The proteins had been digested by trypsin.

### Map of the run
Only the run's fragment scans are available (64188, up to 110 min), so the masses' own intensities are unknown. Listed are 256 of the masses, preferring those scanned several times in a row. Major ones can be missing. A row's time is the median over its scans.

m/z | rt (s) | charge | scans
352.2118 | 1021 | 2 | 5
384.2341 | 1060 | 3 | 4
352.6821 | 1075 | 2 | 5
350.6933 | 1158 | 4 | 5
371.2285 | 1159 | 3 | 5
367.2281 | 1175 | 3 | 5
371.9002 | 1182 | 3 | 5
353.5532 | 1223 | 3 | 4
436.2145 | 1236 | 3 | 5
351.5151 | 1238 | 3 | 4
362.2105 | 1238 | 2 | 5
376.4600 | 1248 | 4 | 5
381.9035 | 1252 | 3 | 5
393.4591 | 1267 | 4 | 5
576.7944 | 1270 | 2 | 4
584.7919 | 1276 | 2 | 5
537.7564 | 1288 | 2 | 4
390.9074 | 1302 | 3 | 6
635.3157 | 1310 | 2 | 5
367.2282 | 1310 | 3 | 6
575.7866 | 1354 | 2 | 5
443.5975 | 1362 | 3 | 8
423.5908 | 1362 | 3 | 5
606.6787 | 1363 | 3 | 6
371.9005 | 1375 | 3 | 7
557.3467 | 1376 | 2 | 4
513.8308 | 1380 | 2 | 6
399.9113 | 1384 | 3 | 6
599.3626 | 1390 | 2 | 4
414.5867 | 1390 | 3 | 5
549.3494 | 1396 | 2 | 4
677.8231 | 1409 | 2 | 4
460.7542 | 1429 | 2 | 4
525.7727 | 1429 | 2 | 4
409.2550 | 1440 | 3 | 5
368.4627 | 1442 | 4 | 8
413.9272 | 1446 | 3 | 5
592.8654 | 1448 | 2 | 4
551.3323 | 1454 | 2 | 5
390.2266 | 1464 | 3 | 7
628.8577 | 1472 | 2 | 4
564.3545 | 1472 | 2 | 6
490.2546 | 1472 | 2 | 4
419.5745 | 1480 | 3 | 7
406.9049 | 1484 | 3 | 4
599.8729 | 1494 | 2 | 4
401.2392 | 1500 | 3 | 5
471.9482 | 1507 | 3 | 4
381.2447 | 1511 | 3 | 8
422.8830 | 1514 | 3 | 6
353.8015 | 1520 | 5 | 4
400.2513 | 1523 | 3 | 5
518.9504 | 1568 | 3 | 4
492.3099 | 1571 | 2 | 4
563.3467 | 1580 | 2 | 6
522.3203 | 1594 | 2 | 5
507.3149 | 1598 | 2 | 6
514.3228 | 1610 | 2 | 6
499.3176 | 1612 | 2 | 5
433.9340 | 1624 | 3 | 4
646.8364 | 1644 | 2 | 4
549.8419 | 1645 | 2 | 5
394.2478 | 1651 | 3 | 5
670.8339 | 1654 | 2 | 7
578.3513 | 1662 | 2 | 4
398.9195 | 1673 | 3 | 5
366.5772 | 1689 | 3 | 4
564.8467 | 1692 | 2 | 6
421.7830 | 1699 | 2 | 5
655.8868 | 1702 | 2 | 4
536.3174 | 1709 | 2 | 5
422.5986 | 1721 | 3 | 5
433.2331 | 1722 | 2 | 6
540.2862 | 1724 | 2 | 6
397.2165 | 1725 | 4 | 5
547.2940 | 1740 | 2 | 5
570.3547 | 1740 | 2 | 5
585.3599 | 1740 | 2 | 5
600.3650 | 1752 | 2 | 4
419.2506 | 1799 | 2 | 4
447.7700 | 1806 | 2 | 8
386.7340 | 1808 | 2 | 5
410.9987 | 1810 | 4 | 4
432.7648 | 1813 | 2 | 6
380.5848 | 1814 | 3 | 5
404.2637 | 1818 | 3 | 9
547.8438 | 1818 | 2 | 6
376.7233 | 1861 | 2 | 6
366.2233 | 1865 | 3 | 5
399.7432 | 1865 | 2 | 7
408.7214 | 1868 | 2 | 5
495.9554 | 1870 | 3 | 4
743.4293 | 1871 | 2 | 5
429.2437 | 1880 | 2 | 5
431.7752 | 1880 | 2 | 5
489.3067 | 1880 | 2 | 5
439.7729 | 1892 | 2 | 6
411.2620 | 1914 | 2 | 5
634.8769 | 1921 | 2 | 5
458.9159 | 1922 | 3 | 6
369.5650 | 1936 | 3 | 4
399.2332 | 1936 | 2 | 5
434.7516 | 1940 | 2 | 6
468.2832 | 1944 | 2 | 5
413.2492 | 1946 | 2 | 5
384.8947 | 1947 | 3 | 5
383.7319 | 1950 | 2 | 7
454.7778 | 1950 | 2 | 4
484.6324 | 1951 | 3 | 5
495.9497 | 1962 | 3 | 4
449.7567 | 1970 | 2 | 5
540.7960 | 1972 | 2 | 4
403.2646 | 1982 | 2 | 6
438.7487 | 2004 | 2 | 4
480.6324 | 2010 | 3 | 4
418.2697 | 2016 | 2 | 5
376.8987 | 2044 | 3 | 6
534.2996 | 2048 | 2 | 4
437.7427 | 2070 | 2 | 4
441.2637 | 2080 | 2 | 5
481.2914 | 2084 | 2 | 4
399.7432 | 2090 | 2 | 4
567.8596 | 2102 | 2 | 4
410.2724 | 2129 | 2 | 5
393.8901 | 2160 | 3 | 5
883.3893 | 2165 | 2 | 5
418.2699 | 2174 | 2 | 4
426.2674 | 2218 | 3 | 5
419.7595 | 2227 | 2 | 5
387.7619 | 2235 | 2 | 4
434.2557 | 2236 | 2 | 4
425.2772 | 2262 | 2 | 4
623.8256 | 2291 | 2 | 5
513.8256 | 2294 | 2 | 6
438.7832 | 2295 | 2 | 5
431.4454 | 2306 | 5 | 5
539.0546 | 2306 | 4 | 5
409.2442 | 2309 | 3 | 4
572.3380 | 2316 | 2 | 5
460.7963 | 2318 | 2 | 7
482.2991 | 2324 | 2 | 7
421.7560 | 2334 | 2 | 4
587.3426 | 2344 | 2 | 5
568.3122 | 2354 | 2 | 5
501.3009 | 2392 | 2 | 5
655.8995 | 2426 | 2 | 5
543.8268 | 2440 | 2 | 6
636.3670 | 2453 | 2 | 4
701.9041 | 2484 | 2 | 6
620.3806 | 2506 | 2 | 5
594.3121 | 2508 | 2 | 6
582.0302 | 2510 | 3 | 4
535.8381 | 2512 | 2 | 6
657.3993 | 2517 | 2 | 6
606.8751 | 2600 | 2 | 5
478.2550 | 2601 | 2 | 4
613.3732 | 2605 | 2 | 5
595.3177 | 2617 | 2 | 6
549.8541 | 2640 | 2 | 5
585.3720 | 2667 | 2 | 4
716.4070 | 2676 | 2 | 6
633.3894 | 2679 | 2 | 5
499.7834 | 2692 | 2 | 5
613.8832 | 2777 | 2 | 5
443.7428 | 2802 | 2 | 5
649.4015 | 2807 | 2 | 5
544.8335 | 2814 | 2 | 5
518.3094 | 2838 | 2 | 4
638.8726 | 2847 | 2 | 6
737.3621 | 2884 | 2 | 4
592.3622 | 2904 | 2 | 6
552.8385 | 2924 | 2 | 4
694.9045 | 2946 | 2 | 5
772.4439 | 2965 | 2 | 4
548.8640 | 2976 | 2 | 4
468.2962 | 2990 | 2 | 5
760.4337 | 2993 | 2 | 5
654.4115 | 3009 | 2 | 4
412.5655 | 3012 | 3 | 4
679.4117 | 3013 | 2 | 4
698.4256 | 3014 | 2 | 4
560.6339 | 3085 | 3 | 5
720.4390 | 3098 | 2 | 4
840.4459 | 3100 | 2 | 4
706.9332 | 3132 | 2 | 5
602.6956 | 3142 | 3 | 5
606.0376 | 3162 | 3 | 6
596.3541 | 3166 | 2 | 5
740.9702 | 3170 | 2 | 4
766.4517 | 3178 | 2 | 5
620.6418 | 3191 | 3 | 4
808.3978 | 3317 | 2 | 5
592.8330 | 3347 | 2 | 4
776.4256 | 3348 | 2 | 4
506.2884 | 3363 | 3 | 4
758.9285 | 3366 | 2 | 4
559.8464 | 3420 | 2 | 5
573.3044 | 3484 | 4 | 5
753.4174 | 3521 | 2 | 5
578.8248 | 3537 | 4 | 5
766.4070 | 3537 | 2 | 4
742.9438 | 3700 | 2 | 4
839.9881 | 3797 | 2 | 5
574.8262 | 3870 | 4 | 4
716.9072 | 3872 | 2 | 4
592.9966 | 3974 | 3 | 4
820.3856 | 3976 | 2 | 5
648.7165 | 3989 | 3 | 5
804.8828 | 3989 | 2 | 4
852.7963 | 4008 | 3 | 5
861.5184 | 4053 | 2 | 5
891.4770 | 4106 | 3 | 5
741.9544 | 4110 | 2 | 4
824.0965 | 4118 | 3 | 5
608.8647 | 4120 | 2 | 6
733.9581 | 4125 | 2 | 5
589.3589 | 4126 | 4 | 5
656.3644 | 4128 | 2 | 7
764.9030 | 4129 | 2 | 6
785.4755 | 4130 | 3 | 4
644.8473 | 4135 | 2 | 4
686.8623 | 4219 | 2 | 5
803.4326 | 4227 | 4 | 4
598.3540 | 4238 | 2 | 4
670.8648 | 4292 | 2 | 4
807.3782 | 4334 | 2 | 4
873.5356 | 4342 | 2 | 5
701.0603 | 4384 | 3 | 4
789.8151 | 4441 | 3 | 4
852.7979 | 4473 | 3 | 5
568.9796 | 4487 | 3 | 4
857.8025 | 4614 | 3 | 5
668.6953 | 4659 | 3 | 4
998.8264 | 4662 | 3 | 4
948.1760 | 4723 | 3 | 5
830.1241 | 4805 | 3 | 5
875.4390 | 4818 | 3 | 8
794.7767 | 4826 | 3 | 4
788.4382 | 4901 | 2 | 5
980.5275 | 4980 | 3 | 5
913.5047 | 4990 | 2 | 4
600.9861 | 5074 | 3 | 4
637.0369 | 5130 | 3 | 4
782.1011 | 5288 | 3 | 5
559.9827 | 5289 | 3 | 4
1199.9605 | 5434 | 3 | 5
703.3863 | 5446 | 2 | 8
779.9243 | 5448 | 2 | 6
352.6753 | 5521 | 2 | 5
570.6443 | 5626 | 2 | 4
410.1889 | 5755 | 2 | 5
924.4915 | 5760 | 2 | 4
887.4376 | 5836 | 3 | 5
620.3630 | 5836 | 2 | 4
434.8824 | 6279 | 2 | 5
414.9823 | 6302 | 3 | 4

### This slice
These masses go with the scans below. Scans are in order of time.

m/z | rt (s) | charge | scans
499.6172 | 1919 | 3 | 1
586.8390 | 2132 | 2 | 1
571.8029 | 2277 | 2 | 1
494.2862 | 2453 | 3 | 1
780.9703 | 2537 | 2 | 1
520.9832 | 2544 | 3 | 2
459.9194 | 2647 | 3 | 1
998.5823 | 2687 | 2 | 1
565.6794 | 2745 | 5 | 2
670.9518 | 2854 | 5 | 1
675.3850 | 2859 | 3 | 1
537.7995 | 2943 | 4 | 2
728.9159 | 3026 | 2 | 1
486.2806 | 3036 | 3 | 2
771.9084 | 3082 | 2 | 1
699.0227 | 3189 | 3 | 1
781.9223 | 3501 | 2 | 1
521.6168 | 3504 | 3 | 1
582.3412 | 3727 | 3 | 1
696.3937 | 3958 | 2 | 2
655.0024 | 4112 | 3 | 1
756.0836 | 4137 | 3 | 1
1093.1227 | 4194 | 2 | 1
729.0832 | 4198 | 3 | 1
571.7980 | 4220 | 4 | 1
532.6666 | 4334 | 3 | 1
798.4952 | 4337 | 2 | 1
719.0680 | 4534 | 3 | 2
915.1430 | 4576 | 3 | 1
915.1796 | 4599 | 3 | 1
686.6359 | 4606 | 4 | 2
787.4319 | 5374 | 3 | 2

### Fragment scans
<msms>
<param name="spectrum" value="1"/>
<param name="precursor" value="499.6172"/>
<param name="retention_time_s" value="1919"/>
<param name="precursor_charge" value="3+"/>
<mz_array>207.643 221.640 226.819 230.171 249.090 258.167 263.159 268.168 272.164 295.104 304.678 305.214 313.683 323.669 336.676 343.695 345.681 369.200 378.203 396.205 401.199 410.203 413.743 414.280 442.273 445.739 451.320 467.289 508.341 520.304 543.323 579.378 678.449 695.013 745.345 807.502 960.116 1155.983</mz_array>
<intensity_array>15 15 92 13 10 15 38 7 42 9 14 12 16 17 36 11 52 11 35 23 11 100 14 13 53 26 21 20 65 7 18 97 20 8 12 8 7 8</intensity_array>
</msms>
Proposed peptide: [TMTpro]-HTM[Oxidation]EVAGK[TMTpro] (very strong)
Peak annotations: 451.32 y1, 508.34 y2, 579.38 y3, 678.45 y4, 442.27 b1, 221.64 b1^2+, 543.32 b2, 272.16 b2^2+, 345.68 b3^2+, 410.20 b4^2+, 263.16 b2-H2O^2+, 336.68 b3-H2O^2+, 401.20 b4-H2O^2+, 414.28 a1, 249.09 internal-TM[Oxidation], 305.21 intact tag

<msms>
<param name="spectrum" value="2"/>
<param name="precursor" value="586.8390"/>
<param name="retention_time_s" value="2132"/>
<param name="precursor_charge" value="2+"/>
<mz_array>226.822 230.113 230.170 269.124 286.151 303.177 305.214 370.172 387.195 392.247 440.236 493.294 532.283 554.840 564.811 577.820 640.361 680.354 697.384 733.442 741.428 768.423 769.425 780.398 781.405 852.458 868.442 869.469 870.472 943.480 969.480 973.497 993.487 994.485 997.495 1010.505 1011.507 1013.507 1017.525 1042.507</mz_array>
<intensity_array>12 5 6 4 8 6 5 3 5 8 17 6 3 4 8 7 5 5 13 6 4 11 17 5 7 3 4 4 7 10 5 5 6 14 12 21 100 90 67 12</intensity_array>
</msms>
Proposed peptide: [TMTpro]-LTVDQHR (weak)
Peak annotations: 440.24 y3, 733.44 b4, 305.21 intact tag
Probably co-isolated: [TMTpro]-STFGATQR (2+, m/z 586.32): 303.18 y2, 493.29 b2, 532.28 y5, 640.36 b3, 697.38 b4, 768.42 b5, 780.40 y7, 869.47 b6

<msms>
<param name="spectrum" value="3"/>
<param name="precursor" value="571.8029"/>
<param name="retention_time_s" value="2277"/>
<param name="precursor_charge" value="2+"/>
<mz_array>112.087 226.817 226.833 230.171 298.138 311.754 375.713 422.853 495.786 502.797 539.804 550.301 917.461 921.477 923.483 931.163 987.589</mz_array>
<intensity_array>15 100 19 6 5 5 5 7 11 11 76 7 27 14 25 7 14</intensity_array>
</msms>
Proposed peptide: no confident match

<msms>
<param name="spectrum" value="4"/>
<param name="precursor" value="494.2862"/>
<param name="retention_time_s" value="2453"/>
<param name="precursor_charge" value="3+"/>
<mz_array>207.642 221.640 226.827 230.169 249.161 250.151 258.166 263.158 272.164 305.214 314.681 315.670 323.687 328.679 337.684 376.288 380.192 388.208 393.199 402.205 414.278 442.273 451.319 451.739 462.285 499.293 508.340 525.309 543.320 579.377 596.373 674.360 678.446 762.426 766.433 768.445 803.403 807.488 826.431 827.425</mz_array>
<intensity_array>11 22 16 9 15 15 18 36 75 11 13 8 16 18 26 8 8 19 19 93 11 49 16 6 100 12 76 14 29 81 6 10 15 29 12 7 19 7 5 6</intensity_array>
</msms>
Relative to scan 1, the neutral mass is about 15.99 Da lighter. Recurring here: scan 1's b1, b1^2+, b2, b2^2+, y1, y2, y3 and y4. Shifted by that mass, divided by the ion's charge: scan 1's b3^2+ to 337.68, b4^2+ to 402.21.
Proposed peptide: [TMTpro]-HTMEVAGK[TMTpro] (very strong)
Peak annotations: 451.32 y1, 508.34 y2, 579.38 y3, 678.45 y4, 807.49 y5, 442.27 b1, 221.64 b1^2+, 543.32 b2, 272.16 b2^2+, 674.36 b3, 337.68 b3^2+, 803.40 b4, 402.21 b4^2+, 451.74 b5^2+, 525.31 b2-H2O, 263.16 b2-H2O^2+, 328.68 b3-H2O^2+, 393.20 b4-H2O^2+, 414.28 a1, 305.21 intact tag

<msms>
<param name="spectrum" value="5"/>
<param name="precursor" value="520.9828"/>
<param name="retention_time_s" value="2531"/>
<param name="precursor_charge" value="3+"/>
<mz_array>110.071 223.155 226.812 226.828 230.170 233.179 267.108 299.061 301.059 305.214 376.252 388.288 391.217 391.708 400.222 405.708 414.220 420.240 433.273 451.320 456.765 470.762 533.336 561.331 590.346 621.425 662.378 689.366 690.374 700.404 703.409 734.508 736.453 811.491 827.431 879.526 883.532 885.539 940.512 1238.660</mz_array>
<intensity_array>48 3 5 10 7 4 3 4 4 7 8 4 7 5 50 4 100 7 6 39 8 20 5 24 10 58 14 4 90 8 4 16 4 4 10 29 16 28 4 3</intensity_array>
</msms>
Proposed peptide: [TMTpro]-AGQEHLVAK[TMTpro] (very strong)
Peak annotations: 451.32 y1, 621.43 y3, 734.51 y4, 376.25 b1, 433.27 b2, 561.33 b3, 690.37 b4, 827.43 b5, 414.22 b5^2+, 940.51 b6, 470.76 b6^2+, 405.71 b5-NH3^2+, 533.34 a3, 662.38 a4, 267.11 internal-EH, 110.07 H immonium, 305.21 intact tag

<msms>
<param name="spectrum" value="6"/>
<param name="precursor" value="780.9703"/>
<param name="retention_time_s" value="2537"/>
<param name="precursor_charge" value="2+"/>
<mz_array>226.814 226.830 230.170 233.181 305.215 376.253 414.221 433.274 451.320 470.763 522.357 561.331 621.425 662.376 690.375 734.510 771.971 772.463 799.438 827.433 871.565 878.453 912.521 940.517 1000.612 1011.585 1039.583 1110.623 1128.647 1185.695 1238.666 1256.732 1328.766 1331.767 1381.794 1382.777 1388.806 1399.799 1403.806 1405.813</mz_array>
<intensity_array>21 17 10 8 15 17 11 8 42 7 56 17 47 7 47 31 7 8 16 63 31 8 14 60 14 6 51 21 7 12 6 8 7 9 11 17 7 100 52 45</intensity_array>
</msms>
Same neutral mass as scan 5, in a different charge state and at about the same time. The peaks in common include scan 5's b4, b5, b5^2+, b6, b6^2+, y1, y3 and y4.
Proposed peptide: [TMTpro]-AGQEHLVAK[TMTpro] (very strong)
Peak annotations: 451.32 y1, 522.36 y2, 621.43 y3, 734.51 y4, 871.57 y5, 1000.61 y6, 1185.70 y8, 376.25 b1, 433.27 b2, 561.33 b3, 690.38 b4, 827.43 b5, 414.22 b5^2+, 940.52 b6, 470.76 b6^2+, 1039.58 b7, 1110.62 b8, 662.38 a4, 799.44 a5, 912.52 a6, 1011.59 a7, 771.97 precursor-H2O^2+, 772.46 precursor-NH3^2+, 305.22 intact tag

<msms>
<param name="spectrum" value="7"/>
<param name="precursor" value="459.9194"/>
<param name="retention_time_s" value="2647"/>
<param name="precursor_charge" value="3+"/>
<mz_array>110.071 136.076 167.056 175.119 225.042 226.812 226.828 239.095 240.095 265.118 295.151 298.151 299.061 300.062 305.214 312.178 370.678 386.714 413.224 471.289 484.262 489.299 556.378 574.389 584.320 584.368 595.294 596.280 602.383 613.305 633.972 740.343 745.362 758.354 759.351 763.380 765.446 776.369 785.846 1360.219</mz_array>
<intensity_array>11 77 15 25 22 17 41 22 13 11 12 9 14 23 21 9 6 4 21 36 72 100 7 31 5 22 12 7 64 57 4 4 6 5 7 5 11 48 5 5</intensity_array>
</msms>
Proposed peptide: [TMTpro]-PSLYEATHR (very strong)
Peak annotations: 175.12 y1, 312.18 y2, 413.22 y3, 484.26 y4, 613.31 y5, 776.37 y6, 489.30 b2, 602.38 b3, 765.45 b4, 295.15 y2-NH3, 595.29 y5-H2O, 596.28 y5-NH3, 298.15 y5-H2O^2+, 758.35 y6-H2O, 471.29 b2-H2O, 584.37 b3-H2O, 574.39 a3, 110.07 H immonium, 136.08 Y immonium, 305.21 intact tag

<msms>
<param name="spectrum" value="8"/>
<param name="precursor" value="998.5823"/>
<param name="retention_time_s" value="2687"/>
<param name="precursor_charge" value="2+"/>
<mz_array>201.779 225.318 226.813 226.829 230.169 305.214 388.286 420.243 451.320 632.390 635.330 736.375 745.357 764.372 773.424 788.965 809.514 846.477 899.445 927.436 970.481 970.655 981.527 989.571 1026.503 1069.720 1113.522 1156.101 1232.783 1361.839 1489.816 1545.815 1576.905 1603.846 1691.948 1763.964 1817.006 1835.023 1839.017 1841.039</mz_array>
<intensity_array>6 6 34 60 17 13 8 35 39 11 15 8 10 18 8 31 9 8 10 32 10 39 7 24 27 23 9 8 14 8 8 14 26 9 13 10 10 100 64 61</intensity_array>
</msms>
Proposed peptide: [TMTpro]-DSQEYVSK[TMTpro]K[TMTpro] (very strong)
Peak annotations: 451.32 y1, 970.66 y3, 1069.72 y4, 1232.78 y5, 1361.84 y6, 1576.91 y8, 788.97 y8^2+, 420.24 b1, 635.33 b3, 764.37 b4, 927.44 b5, 1026.50 b6, 1113.52 b7, 1545.82 b8, 773.42 b8^2+, 736.38 a4, 899.45 a5, 989.57 precursor-H2O^2+, 305.21 intact tag

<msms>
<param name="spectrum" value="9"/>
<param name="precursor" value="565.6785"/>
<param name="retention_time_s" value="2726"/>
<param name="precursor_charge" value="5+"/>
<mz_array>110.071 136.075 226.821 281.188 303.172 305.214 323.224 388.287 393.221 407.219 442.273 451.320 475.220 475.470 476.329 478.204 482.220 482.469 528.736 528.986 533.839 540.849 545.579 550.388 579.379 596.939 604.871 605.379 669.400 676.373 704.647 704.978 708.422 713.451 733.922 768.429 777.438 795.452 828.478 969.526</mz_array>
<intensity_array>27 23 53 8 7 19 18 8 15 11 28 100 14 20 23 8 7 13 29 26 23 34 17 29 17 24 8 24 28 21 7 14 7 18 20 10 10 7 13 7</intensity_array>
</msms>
Proposed peptide: unknown

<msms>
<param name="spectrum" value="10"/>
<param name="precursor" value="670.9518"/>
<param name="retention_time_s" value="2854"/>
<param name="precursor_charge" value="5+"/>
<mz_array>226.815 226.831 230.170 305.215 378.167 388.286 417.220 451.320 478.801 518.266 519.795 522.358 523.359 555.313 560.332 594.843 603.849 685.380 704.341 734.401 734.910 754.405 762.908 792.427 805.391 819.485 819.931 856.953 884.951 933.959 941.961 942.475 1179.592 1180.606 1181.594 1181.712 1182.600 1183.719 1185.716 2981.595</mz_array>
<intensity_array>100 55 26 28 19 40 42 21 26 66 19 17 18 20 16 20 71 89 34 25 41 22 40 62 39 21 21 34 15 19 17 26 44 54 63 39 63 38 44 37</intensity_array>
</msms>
Proposed peptide: AQRPAK[TMTpro]YSYVDENGETK[TMTpro]TWTGQGR (very strong)
Peak annotations: 417.22 y4, 518.27 y5, 704.34 y6, 805.39 y7, 734.40 y10^2+, 762.91 y11^2+, 819.93 y12^2+, 941.96 y14^2+, 478.80 b6^2+, 560.33 b7^2+, 603.85 b8^2+, 685.38 b9^2+, 734.91 b10^2+, 792.43 b11^2+, 856.95 b12^2+, 942.48 b14^2+, 754.41 y11-NH3^2+, 594.84 b8-H2O^2+, 933.96 b14-NH3^2+, 378.17 internal-YVD, 305.22 intact tag

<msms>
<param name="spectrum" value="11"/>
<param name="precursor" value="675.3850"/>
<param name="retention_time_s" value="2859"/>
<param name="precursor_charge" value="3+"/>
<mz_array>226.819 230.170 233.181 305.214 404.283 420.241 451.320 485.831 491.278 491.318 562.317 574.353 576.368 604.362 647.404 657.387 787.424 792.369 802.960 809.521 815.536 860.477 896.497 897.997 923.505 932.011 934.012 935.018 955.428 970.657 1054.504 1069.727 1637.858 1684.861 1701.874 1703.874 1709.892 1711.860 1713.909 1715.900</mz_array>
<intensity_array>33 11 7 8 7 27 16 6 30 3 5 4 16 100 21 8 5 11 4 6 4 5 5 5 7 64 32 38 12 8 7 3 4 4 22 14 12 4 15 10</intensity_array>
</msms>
Against scan 8, this peptide measures about 27.98 Da heavier. Shared peaks include that scan's b1, y1, y3 and y4. Moved by the same mass, divided by the ion's charge: scan 8's b4 to 792.37, b5 to 955.43, b6 to 1054.50, b8^2+ to 787.42, y8^2+ to 802.96.
Proposed peptide: [TMTpro]-DS[Formyl]QEYVSK[TMTpro]K[TMTpro] (strong)
Peak annotations: 451.32 y1, 970.66 y3, 485.83 y3^2+, 1069.73 y4, 802.96 y8^2+, 420.24 b1, 792.37 b4, 955.43 b5, 1054.50 b6, 787.42 b8^2+, 305.21 intact tag

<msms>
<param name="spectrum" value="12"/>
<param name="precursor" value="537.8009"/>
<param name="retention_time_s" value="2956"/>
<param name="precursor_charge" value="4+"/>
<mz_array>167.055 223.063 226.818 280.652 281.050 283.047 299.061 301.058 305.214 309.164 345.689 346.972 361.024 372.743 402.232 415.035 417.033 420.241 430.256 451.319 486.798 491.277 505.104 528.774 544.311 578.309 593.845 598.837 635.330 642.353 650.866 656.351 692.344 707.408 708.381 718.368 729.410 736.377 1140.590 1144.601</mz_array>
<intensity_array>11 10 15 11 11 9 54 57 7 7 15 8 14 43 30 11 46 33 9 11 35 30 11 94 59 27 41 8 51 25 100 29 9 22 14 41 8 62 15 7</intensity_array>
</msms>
Proposed peptide: [TMTpro]-DLTVFIGDSYPANK[TMTpro] (strong)
Peak annotations: 451.32 y1, 578.31 y8^2+, 708.38 y10^2+, 420.24 b1, 305.21 intact tag

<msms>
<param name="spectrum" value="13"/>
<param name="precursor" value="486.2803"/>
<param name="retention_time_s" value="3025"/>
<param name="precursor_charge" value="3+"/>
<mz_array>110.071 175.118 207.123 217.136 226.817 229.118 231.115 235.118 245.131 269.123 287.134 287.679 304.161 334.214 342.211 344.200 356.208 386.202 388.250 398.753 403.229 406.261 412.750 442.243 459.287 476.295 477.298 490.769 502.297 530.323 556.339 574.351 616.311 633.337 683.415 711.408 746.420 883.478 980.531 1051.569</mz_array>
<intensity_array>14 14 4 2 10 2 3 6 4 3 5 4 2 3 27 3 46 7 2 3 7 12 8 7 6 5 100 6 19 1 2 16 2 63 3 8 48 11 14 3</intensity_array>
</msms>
Proposed peptide: [TMTpro]-TAPHIMVVER (very strong)
Peak annotations: 175.12 y1, 304.16 y2, 403.23 y3, 502.30 y4, 633.34 y5, 746.42 y6, 883.48 y7, 442.24 y7^2+, 980.53 y8, 490.77 y8^2+, 1051.57 y9, 406.26 b1, 477.30 b2, 574.35 b3, 711.41 b4, 356.21 b4^2+, 412.75 b5^2+, 287.13 y2-NH3, 386.20 y3-NH3, 616.31 y5-NH3, 459.29 b2-H2O, 556.34 b3-H2O, 683.42 a4, 207.12 internal-PH-CO, 217.14 internal-IM-CO, 229.12 internal-VE, 231.12 internal-MV, 235.12 internal-PH, 245.13 internal-IM, 344.20 internal-IMV, 110.07 H immonium

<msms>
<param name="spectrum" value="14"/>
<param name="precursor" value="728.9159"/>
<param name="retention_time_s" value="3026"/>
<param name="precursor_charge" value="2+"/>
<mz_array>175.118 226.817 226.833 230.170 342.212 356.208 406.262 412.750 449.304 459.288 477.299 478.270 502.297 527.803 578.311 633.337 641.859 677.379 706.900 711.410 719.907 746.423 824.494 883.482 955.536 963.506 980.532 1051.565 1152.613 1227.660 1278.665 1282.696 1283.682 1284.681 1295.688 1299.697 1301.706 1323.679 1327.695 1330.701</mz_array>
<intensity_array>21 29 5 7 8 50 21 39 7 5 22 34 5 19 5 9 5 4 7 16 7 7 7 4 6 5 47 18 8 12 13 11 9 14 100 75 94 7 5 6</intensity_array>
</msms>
Same neutral mass as scan 13, in a different charge state and at about the same time. Shared peaks include scan 13's b5^2+, y1, y4, y5, y6, y7, y8 and y9.
Proposed peptide: [TMTpro]-TAPHIMVVER (very strong)
Peak annotations: 175.12 y1, 502.30 y4, 633.34 y5, 746.42 y6, 883.48 y7, 980.53 y8, 1051.57 y9, 406.26 b1, 477.30 b2, 711.41 b4, 824.49 b5, 412.75 b5^2+, 955.54 b6, 478.27 b6^2+, 527.80 b7^2+, 641.86 b9^2+, 963.51 y8-NH3, 459.29 b2-H2O, 449.30 a2, 719.91 precursor-H2O^2+, 578.31 internal-PHIMV, 677.38 internal-PHIMVV

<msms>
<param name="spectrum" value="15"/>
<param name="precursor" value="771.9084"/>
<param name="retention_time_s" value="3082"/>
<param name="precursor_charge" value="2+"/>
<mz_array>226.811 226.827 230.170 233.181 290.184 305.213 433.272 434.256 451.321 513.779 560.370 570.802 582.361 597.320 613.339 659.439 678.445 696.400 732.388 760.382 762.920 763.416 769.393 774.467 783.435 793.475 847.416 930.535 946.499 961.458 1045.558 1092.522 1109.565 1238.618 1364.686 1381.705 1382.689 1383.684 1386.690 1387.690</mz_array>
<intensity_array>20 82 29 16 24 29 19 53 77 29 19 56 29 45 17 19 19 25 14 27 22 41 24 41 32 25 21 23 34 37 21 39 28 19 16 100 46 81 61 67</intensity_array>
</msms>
Proposed peptide: [TMTpro]-EYYSNMK[TMTpro] (very strong)
Peak annotations: 451.32 y1, 582.36 y2, 696.40 y3, 783.44 y4, 946.50 y5, 1109.57 y6, 434.26 b1, 597.32 b2, 760.38 b3, 847.42 b4, 961.46 b5, 732.39 a3, 305.21 intact tag

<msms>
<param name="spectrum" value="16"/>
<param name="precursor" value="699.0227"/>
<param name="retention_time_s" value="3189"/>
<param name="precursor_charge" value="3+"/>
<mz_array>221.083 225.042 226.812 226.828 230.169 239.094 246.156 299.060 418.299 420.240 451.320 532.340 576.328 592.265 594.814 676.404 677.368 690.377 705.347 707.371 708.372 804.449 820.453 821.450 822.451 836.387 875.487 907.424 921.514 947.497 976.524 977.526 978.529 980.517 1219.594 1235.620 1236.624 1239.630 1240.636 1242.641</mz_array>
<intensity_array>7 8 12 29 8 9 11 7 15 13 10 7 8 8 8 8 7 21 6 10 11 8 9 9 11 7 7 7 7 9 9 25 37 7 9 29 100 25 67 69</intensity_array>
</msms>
Proposed peptide: [TMTpro]-LNTGNAQNAAMLSGDSAR (very strong)
Peak annotations: 246.16 y2, 592.27 y6, 705.35 y7, 836.39 y8, 907.42 y9, 418.30 b1, 532.34 b2, 804.45 b5, 875.49 b6, 1242.64 b10-NH3

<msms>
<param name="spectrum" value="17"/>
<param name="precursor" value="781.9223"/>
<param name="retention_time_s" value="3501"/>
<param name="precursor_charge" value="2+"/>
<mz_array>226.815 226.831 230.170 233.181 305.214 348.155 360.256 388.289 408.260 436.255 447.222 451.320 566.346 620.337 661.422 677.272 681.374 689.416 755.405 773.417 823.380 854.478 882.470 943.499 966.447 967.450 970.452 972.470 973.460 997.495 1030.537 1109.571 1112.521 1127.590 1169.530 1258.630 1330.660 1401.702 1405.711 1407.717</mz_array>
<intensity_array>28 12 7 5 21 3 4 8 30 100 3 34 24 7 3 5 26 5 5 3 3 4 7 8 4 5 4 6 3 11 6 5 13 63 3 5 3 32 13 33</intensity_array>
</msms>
Proposed peptide: [TMTpro]-MPSYVDDK[TMTpro] (very strong)
Peak annotations: 451.32 y1, 566.35 y2, 681.37 y3, 943.50 y5, 1030.54 y6, 1127.59 y7, 436.26 b1, 620.34 b3, 882.47 b5, 997.50 b6, 1112.52 b7, 1109.57 y7-H2O, 408.26 a1, 854.48 a5, 348.16 internal-PSY, 447.22 internal-PSYV, 677.27 internal-PSYVDD, 305.21 intact tag

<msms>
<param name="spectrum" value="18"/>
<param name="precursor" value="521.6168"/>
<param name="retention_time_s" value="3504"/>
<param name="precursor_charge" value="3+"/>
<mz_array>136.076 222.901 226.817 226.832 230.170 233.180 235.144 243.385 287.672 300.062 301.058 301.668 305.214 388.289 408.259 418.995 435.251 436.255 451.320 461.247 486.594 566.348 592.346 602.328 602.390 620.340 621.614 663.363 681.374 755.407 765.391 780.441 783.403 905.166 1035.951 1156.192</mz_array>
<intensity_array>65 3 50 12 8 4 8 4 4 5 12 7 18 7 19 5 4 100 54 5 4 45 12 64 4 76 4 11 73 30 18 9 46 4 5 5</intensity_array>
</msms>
Same neutral mass as scan 17, at another charge and at about the same time. Shared peaks include that scan's b1, b3, y1, y2 and y3.
Proposed peptide: [TMTpro]-MPSYVDDK[TMTpro] (very strong)
Peak annotations: 451.32 y1, 566.35 y2, 681.37 y3, 780.44 y4, 436.26 b1, 620.34 b3, 783.40 b4, 663.36 y3-H2O, 602.33 b3-H2O, 765.39 b4-H2O, 408.26 a1, 592.35 a3, 755.41 a4, 136.08 Y immonium, 305.21 intact tag

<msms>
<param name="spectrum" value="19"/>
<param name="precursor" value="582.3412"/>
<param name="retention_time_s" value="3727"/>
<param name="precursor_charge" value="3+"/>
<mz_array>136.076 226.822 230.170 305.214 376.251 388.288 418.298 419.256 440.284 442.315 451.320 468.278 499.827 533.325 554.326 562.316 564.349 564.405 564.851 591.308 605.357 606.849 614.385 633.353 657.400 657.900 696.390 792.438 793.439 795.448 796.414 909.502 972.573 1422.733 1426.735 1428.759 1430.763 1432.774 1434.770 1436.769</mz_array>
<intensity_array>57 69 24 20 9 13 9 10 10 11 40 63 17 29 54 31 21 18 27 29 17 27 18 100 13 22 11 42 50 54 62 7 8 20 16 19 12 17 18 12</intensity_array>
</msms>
Proposed peptide: [TMTpro]-LDYVRDDIK[TMTpro] (strong)
Peak annotations: 451.32 y1, 564.41 y2, 606.85 y7^2+, 418.30 b1, 533.33 b2, 696.39 b3, 591.31 b7^2+, 136.08 Y immonium, 305.21 intact tag

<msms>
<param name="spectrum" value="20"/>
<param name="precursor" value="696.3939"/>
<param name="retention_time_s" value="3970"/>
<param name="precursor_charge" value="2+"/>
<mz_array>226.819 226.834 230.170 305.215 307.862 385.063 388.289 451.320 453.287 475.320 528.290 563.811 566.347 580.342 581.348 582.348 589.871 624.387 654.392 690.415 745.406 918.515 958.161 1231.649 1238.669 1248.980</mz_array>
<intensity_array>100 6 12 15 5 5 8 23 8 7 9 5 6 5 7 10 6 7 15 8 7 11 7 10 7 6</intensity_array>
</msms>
Proposed peptide: no confident match

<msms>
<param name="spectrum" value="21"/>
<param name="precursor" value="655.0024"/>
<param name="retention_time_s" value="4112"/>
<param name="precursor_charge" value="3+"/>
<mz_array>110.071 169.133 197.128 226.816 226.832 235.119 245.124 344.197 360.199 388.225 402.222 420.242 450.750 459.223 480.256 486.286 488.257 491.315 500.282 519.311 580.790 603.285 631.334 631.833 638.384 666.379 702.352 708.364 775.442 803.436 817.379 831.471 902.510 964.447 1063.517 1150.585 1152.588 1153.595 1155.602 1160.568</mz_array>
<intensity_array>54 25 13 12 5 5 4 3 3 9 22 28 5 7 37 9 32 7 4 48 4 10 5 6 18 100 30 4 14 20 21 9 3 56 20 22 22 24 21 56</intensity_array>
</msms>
Proposed peptide: [TMTpro]-DVFHPVFDVDQQGR (very strong)
Peak annotations: 360.20 y3, 488.26 y4, 603.29 y5, 702.35 y6, 817.38 y7, 964.45 y8, 1063.52 y9, 1160.57 y10, 580.79 y10^2+, 420.24 b1, 519.31 b2, 666.38 b3, 803.44 b4, 402.22 b4^2+, 450.75 b5^2+, 500.28 b6^2+, 631.33 b8^2+, 491.32 a2, 638.38 a3, 775.44 a4, 169.13 internal-PV-CO, 197.13 internal-PV, 235.12 internal-HP, 344.20 internal-PVF, 459.22 internal-PVFD, 110.07 H immonium, 631.83 b8^2+ 13C

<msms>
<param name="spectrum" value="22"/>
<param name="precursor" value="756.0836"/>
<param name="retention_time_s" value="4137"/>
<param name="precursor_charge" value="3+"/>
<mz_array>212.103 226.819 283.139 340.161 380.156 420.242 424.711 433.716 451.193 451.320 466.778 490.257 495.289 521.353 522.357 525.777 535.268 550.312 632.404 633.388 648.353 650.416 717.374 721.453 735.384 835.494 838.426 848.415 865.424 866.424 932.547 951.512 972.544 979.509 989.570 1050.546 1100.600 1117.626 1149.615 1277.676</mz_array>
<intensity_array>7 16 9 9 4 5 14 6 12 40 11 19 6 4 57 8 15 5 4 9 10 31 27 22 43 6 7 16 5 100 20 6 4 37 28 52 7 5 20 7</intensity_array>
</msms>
Proposed peptide: [TMTpro]-DDLSMIAVQGPNAQAK[TMTpro] (very strong)
Peak annotations: 451.32 y1, 522.36 y2, 650.42 y3, 721.45 y4, 835.49 y5, 932.55 y6, 466.78 y6^2+, 989.57 y7, 495.29 y7^2+, 1117.63 y8, 420.24 b1, 535.27 b2, 648.35 b3, 735.38 b4, 866.42 b5, 979.51 b6, 1050.55 b7, 1149.62 b8, 1277.68 b9, 632.40 y3-H2O, 633.39 y3-NH3, 972.54 y7-NH3, 1100.60 y8-NH3, 717.37 b4-H2O, 848.42 b5-H2O, 838.43 a5, 951.51 a6, 212.10 internal-PN, 283.14 internal-QGP, 340.16 internal-GPNA

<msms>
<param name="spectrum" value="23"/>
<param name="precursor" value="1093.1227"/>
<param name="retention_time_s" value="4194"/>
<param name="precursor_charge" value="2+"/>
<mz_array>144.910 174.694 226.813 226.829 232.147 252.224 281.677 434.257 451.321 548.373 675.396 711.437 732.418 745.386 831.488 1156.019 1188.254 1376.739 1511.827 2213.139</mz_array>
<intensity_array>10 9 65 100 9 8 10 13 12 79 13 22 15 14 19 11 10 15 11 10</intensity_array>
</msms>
Proposed peptide: [TMTpro]-EIQGVSTENLVYPK[TMTpro] (very strong)
Peak annotations: 451.32 y1, 548.37 y2, 711.44 y3, 434.26 b1, 675.40 b3, 732.42 b4, 831.49 b5

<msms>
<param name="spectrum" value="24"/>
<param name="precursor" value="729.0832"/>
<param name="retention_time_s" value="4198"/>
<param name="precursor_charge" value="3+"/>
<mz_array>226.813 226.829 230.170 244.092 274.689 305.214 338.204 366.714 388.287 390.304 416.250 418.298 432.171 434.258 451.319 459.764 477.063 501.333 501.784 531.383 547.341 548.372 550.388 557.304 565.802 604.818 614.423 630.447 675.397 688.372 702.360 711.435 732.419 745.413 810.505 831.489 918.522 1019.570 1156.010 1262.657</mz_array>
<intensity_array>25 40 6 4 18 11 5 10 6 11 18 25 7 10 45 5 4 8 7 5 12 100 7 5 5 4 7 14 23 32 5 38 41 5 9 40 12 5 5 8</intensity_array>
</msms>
The same neutral mass as scan 23, at another charge and at about the same time. Shared peaks include that scan's b1, b3, b4, b5, y1, y2 and y3.
Proposed peptide: [TMTpro]-EIQGVSTENLVYPK[TMTpro] (very strong)
Peak annotations: 451.32 y1, 548.37 y2, 274.69 y2^2+, 711.44 y3, 810.51 y4, 434.26 b1, 547.34 b2, 675.40 b3, 732.42 b4, 831.49 b5, 918.52 b6, 1019.57 b7, 1262.66 b9, 244.09 internal-EN, 432.17 internal-STEN, 305.21 intact tag

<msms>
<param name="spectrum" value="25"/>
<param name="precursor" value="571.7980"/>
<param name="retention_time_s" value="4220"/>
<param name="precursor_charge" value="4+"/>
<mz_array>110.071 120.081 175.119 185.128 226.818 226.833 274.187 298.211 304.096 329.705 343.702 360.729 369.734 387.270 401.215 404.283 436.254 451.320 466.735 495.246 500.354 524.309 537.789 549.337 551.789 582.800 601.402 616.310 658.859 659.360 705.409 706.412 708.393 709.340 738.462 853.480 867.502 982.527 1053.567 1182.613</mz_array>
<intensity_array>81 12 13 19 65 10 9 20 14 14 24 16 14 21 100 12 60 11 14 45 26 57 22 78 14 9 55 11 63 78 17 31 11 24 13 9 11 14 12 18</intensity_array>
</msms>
Proposed peptide: [TMTpro]-MLHDMGIEADEHTLIVR (very strong)
Peak annotations: 175.12 y1, 274.19 y2, 387.27 y3, 500.35 y4, 601.40 y5, 738.46 y6, 369.73 y6^2+, 867.50 y7, 982.53 y8, 1053.57 y9, 1182.61 y10, 436.25 b1, 549.34 b2, 343.70 b3^2+, 401.22 b4^2+, 466.74 b5^2+, 495.25 b6^2+, 551.79 b7^2+, 616.31 b8^2+, 709.34 b10^2+, 360.73 y6-H2O^2+, 582.80 y10-H2O^2+, 304.10 internal-DMG, 110.07 H immonium

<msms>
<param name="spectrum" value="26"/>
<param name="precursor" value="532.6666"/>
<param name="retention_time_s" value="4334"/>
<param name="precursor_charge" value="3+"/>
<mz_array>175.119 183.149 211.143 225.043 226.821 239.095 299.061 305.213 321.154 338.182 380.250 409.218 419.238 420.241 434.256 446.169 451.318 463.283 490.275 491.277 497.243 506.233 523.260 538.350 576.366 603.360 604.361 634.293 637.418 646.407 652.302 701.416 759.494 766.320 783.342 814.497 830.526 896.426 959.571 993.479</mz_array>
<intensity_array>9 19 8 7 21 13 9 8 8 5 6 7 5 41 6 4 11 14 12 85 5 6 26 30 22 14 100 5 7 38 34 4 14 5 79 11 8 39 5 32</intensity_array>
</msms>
Proposed peptide: [TMTpro]-EVILAEVSK[TMTpro] (very strong)
Peak annotations: 451.32 y1, 538.35 y2, 637.42 y3, 434.26 b1, 646.41 b3, 759.49 b4, 830.53 b5, 959.57 b6, 305.21 intact tag
Probably co-isolated: [TMTpro]-DALPLMENAYR (3+, m/z 532.95): 175.12 y1, 338.18 y2, 409.22 y3, 491.28 b2, 523.26 y4, 604.36 b3, 652.30 y5, 701.42 b4, 783.34 y6, 814.50 b5, 896.43 y7, 993.48 y8

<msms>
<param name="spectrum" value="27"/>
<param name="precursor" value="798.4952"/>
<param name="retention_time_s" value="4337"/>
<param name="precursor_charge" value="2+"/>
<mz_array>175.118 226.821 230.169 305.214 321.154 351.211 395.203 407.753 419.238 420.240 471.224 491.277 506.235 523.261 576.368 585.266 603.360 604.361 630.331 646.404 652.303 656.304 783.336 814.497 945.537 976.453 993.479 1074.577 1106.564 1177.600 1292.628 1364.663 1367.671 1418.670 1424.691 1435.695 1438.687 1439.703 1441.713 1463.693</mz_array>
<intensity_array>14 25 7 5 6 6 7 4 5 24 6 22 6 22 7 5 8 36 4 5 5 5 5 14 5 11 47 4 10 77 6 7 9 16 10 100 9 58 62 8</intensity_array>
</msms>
Proposed peptide: [TMTpro]-EVILAEVSK[TMTpro] (weak)
Peak annotations: 646.40 b3, 305.21 intact tag
Probably co-isolated: [TMTpro]-DALPLMENAYR (2+, m/z 798.92): 175.12 y1, 491.28 b2, 523.26 y4, 604.36 b3, 652.30 y5, 814.50 b5, 945.54 b6, 993.48 y8, 1074.58 b7, 1106.56 y9, 1177.60 y10

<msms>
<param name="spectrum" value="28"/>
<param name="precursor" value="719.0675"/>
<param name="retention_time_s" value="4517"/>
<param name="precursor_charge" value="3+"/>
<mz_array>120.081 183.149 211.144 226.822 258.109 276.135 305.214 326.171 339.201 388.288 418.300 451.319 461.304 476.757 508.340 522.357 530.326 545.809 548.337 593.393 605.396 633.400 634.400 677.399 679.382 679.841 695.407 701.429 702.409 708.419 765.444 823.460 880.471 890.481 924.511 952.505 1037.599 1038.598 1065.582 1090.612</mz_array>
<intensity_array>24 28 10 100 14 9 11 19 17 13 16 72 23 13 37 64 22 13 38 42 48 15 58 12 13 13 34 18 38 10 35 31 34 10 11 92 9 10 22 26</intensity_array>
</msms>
Proposed peptide: [TMTpro]-GVSFQELPIDGN[Deamidated]AAK[TMTpro] (very strong)
Peak annotations: 451.32 y1, 522.36 y2, 593.39 y3, 708.42 y4, 765.44 y5, 880.47 y6, 1090.61 y8, 545.81 y8^2+, 461.30 b2, 548.34 b3, 695.41 b4, 823.46 b5, 952.51 b6, 1065.58 b7, 530.33 b3-H2O, 677.40 b4-H2O, 924.51 a6, 1037.60 a7, 183.15 internal-LP-CO, 211.14 internal-LP, 258.11 internal-QE, 276.14 internal-FQ, 326.17 internal-PID, 120.08 F immonium, 305.21 intact tag, 1038.60 a7 13C

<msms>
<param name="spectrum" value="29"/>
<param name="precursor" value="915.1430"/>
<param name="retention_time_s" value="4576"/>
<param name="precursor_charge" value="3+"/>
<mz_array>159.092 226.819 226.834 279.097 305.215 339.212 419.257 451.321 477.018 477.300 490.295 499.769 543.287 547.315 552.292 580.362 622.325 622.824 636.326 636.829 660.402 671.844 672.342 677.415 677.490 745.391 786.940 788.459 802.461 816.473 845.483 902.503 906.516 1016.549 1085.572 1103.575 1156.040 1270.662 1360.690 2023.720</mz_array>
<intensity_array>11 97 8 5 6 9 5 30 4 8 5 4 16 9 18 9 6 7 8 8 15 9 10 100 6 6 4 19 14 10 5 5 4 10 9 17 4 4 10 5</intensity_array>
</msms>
Proposed peptide: [TMTpro]-NAGLQGGNSWAIYDDSLPEK[TMTpro] (very strong)
Peak annotations: 451.32 y1, 580.36 y2, 677.42 y3, 339.21 y3^2+, 1270.66 y8, 419.26 b1, 490.30 b2, 547.32 b3, 660.40 b4, 788.46 b5, 845.48 b6, 902.50 b7, 1016.55 b8, 1103.58 b9, 1360.69 b11, 1085.57 b9-H2O, 279.10 internal-YD, 159.09 W immonium, 305.22 intact tag

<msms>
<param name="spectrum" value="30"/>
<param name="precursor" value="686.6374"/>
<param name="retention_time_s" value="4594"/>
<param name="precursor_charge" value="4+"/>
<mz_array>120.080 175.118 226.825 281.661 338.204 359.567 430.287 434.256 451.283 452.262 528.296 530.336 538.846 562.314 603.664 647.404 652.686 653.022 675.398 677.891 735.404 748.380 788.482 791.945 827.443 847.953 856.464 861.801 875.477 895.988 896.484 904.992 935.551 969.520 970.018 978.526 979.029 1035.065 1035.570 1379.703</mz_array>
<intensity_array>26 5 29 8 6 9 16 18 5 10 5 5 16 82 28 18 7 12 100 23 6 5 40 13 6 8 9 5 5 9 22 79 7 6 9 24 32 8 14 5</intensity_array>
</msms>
Proposed peptide: [TMTpro]-EQIIFPEIDYDK[TMTpro]VDRVR (very strong)
Peak annotations: 175.12 y1, 430.29 y3, 538.85 y6^2+, 359.57 y6^3+, 677.89 y8^2+, 452.26 y8^3+, 735.40 y9^2+, 791.95 y10^2+, 528.30 y10^3+, 856.46 y11^2+, 904.99 y12^2+, 603.66 y12^3+, 978.53 y13^2+, 652.69 y13^3+, 1035.07 y14^2+, 434.26 b1, 562.31 b2, 675.40 b3, 788.48 b4, 935.55 b5, 530.34 y6-NH3^2+, 847.95 y11-NH3^2+, 895.99 y12-H2O^2+, 896.48 y12-NH3^2+, 969.52 y13-H2O^2+, 970.02 y13-NH3^2+, 647.40 a3, 120.08 F immonium, 653.02 y13^3+ 13C, 979.03 y13^2+ 13C, 1035.57 y14^2+ 13C

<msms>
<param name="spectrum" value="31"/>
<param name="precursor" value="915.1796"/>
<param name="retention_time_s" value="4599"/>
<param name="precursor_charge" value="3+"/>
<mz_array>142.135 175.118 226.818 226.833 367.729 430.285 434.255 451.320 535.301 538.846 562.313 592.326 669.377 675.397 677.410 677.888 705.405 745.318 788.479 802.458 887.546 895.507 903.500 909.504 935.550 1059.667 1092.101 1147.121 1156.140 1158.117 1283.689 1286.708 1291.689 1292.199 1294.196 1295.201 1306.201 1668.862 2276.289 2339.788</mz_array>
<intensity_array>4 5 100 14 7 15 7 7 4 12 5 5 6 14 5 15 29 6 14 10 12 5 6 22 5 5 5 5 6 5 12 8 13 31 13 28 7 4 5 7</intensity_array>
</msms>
Same neutral mass as scan 30, in a different charge state and at about the same time. The peaks in common include scan 30's b2, b3, b4, b5, y1, y3, y6^2+ and y8^2+.
Proposed peptide: [TMTpro]-EQIIFPEIDYDK[TMTpro]VDRVR (very strong)
Peak annotations: 175.12 y1, 430.29 y3, 538.85 y6^2+, 677.89 y8^2+, 434.26 b1, 562.31 b2, 675.40 b3, 788.48 b4, 935.55 b5, 669.38 y8-NH3^2+, 1147.12 y16-NH3^2+, 909.50 precursor-NH3^3+

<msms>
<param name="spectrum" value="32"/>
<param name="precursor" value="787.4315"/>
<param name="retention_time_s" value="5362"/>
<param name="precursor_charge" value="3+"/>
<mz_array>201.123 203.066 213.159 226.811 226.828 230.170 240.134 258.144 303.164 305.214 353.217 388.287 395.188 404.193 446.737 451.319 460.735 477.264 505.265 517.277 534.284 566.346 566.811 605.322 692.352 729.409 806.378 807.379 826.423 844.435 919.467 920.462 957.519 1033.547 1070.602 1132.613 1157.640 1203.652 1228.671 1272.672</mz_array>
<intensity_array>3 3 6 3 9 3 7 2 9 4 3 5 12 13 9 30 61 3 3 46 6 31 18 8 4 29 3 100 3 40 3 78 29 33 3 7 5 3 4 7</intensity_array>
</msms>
Proposed peptide: [TMTpro]-GDGASDIIVASLLDYDK[TMTpro] (very strong)
Peak annotations: 451.32 y1, 566.35 y2, 729.41 y3, 844.44 y4, 957.52 y5, 1070.60 y6, 1157.64 y7, 1228.67 y8, 477.26 b2, 534.28 b3, 605.32 b4, 692.35 b5, 807.38 b6, 920.46 b7, 1033.55 b8, 1132.61 b9, 1203.65 b10, 826.42 y4-H2O, 1272.67 b11-H2O, 201.12 internal-SL, 203.07 internal-SD, 213.16 internal-IV, 240.13 internal-VAS-H2O, 258.14 internal-VAS, 505.27 internal-LLDY, 305.21 intact tag

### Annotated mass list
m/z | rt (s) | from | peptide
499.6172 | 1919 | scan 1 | [TMTpro]-HTM[Oxidation]EVAGK[TMTpro]
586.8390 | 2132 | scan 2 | [TMTpro]-LTVDQHR (uncertain)
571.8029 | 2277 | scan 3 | not assigned
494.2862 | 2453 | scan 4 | [TMTpro]-HTMEVAGK[TMTpro]
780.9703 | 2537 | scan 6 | [TMTpro]-AGQEHLVAK[TMTpro]
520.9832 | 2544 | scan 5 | [TMTpro]-AGQEHLVAK[TMTpro]
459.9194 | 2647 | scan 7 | [TMTpro]-PSLYEATHR
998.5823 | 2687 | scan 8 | [TMTpro]-DSQEYVSK[TMTpro]K[TMTpro]
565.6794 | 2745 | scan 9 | not assigned
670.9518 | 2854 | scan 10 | AQRPAK[TMTpro]YSYVDENGETK[TMTpro]TWTGQGR
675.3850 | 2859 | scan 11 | [TMTpro]-DS[Formyl]QEYVSK[TMTpro]K[TMTpro]
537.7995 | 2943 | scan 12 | [TMTpro]-DLTVFIGDSYPANK[TMTpro]
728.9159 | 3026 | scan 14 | [TMTpro]-TAPHIMVVER
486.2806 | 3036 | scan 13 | [TMTpro]-TAPHIMVVER
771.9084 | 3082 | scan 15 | [TMTpro]-EYYSNMK[TMTpro]
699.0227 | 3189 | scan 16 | [TMTpro]-LNTGNAQNAAMLSGDSAR
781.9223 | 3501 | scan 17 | [TMTpro]-MPSYVDDK[TMTpro]
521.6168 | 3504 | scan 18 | [TMTpro]-MPSYVDDK[TMTpro]
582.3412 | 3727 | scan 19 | [TMTpro]-LDYVRDDIK[TMTpro]
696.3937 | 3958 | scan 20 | not assigned
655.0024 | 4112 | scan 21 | [TMTpro]-DVFHPVFDVDQQGR
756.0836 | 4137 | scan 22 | [TMTpro]-DDLSMIAVQGPNAQAK[TMTpro]
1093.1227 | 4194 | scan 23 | [TMTpro]-EIQGVSTENLVYPK[TMTpro]
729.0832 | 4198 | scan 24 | [TMTpro]-EIQGVSTENLVYPK[TMTpro]
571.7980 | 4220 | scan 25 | [TMTpro]-MLHDMGIEADEHTLIVR
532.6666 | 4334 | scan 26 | [TMTpro]-EVILAEVSK[TMTpro]
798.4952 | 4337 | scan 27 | [TMTpro]-EVILAEVSK[TMTpro] (only a guess)
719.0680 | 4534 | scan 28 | [TMTpro]-GVSFQELPIDGN[Deamidated]AAK[TMTpro]
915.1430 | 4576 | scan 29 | [TMTpro]-NAGLQGGNSWAIYDDSLPEK[TMTpro]
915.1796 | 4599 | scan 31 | [TMTpro]-EQIIFPEIDYDK[TMTpro]VDRVR
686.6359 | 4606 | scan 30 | [TMTpro]-EQIIFPEIDYDK[TMTpro]VDRVR
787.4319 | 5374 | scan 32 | [TMTpro]-GDGASDIIVASLLDYDK[TMTpro]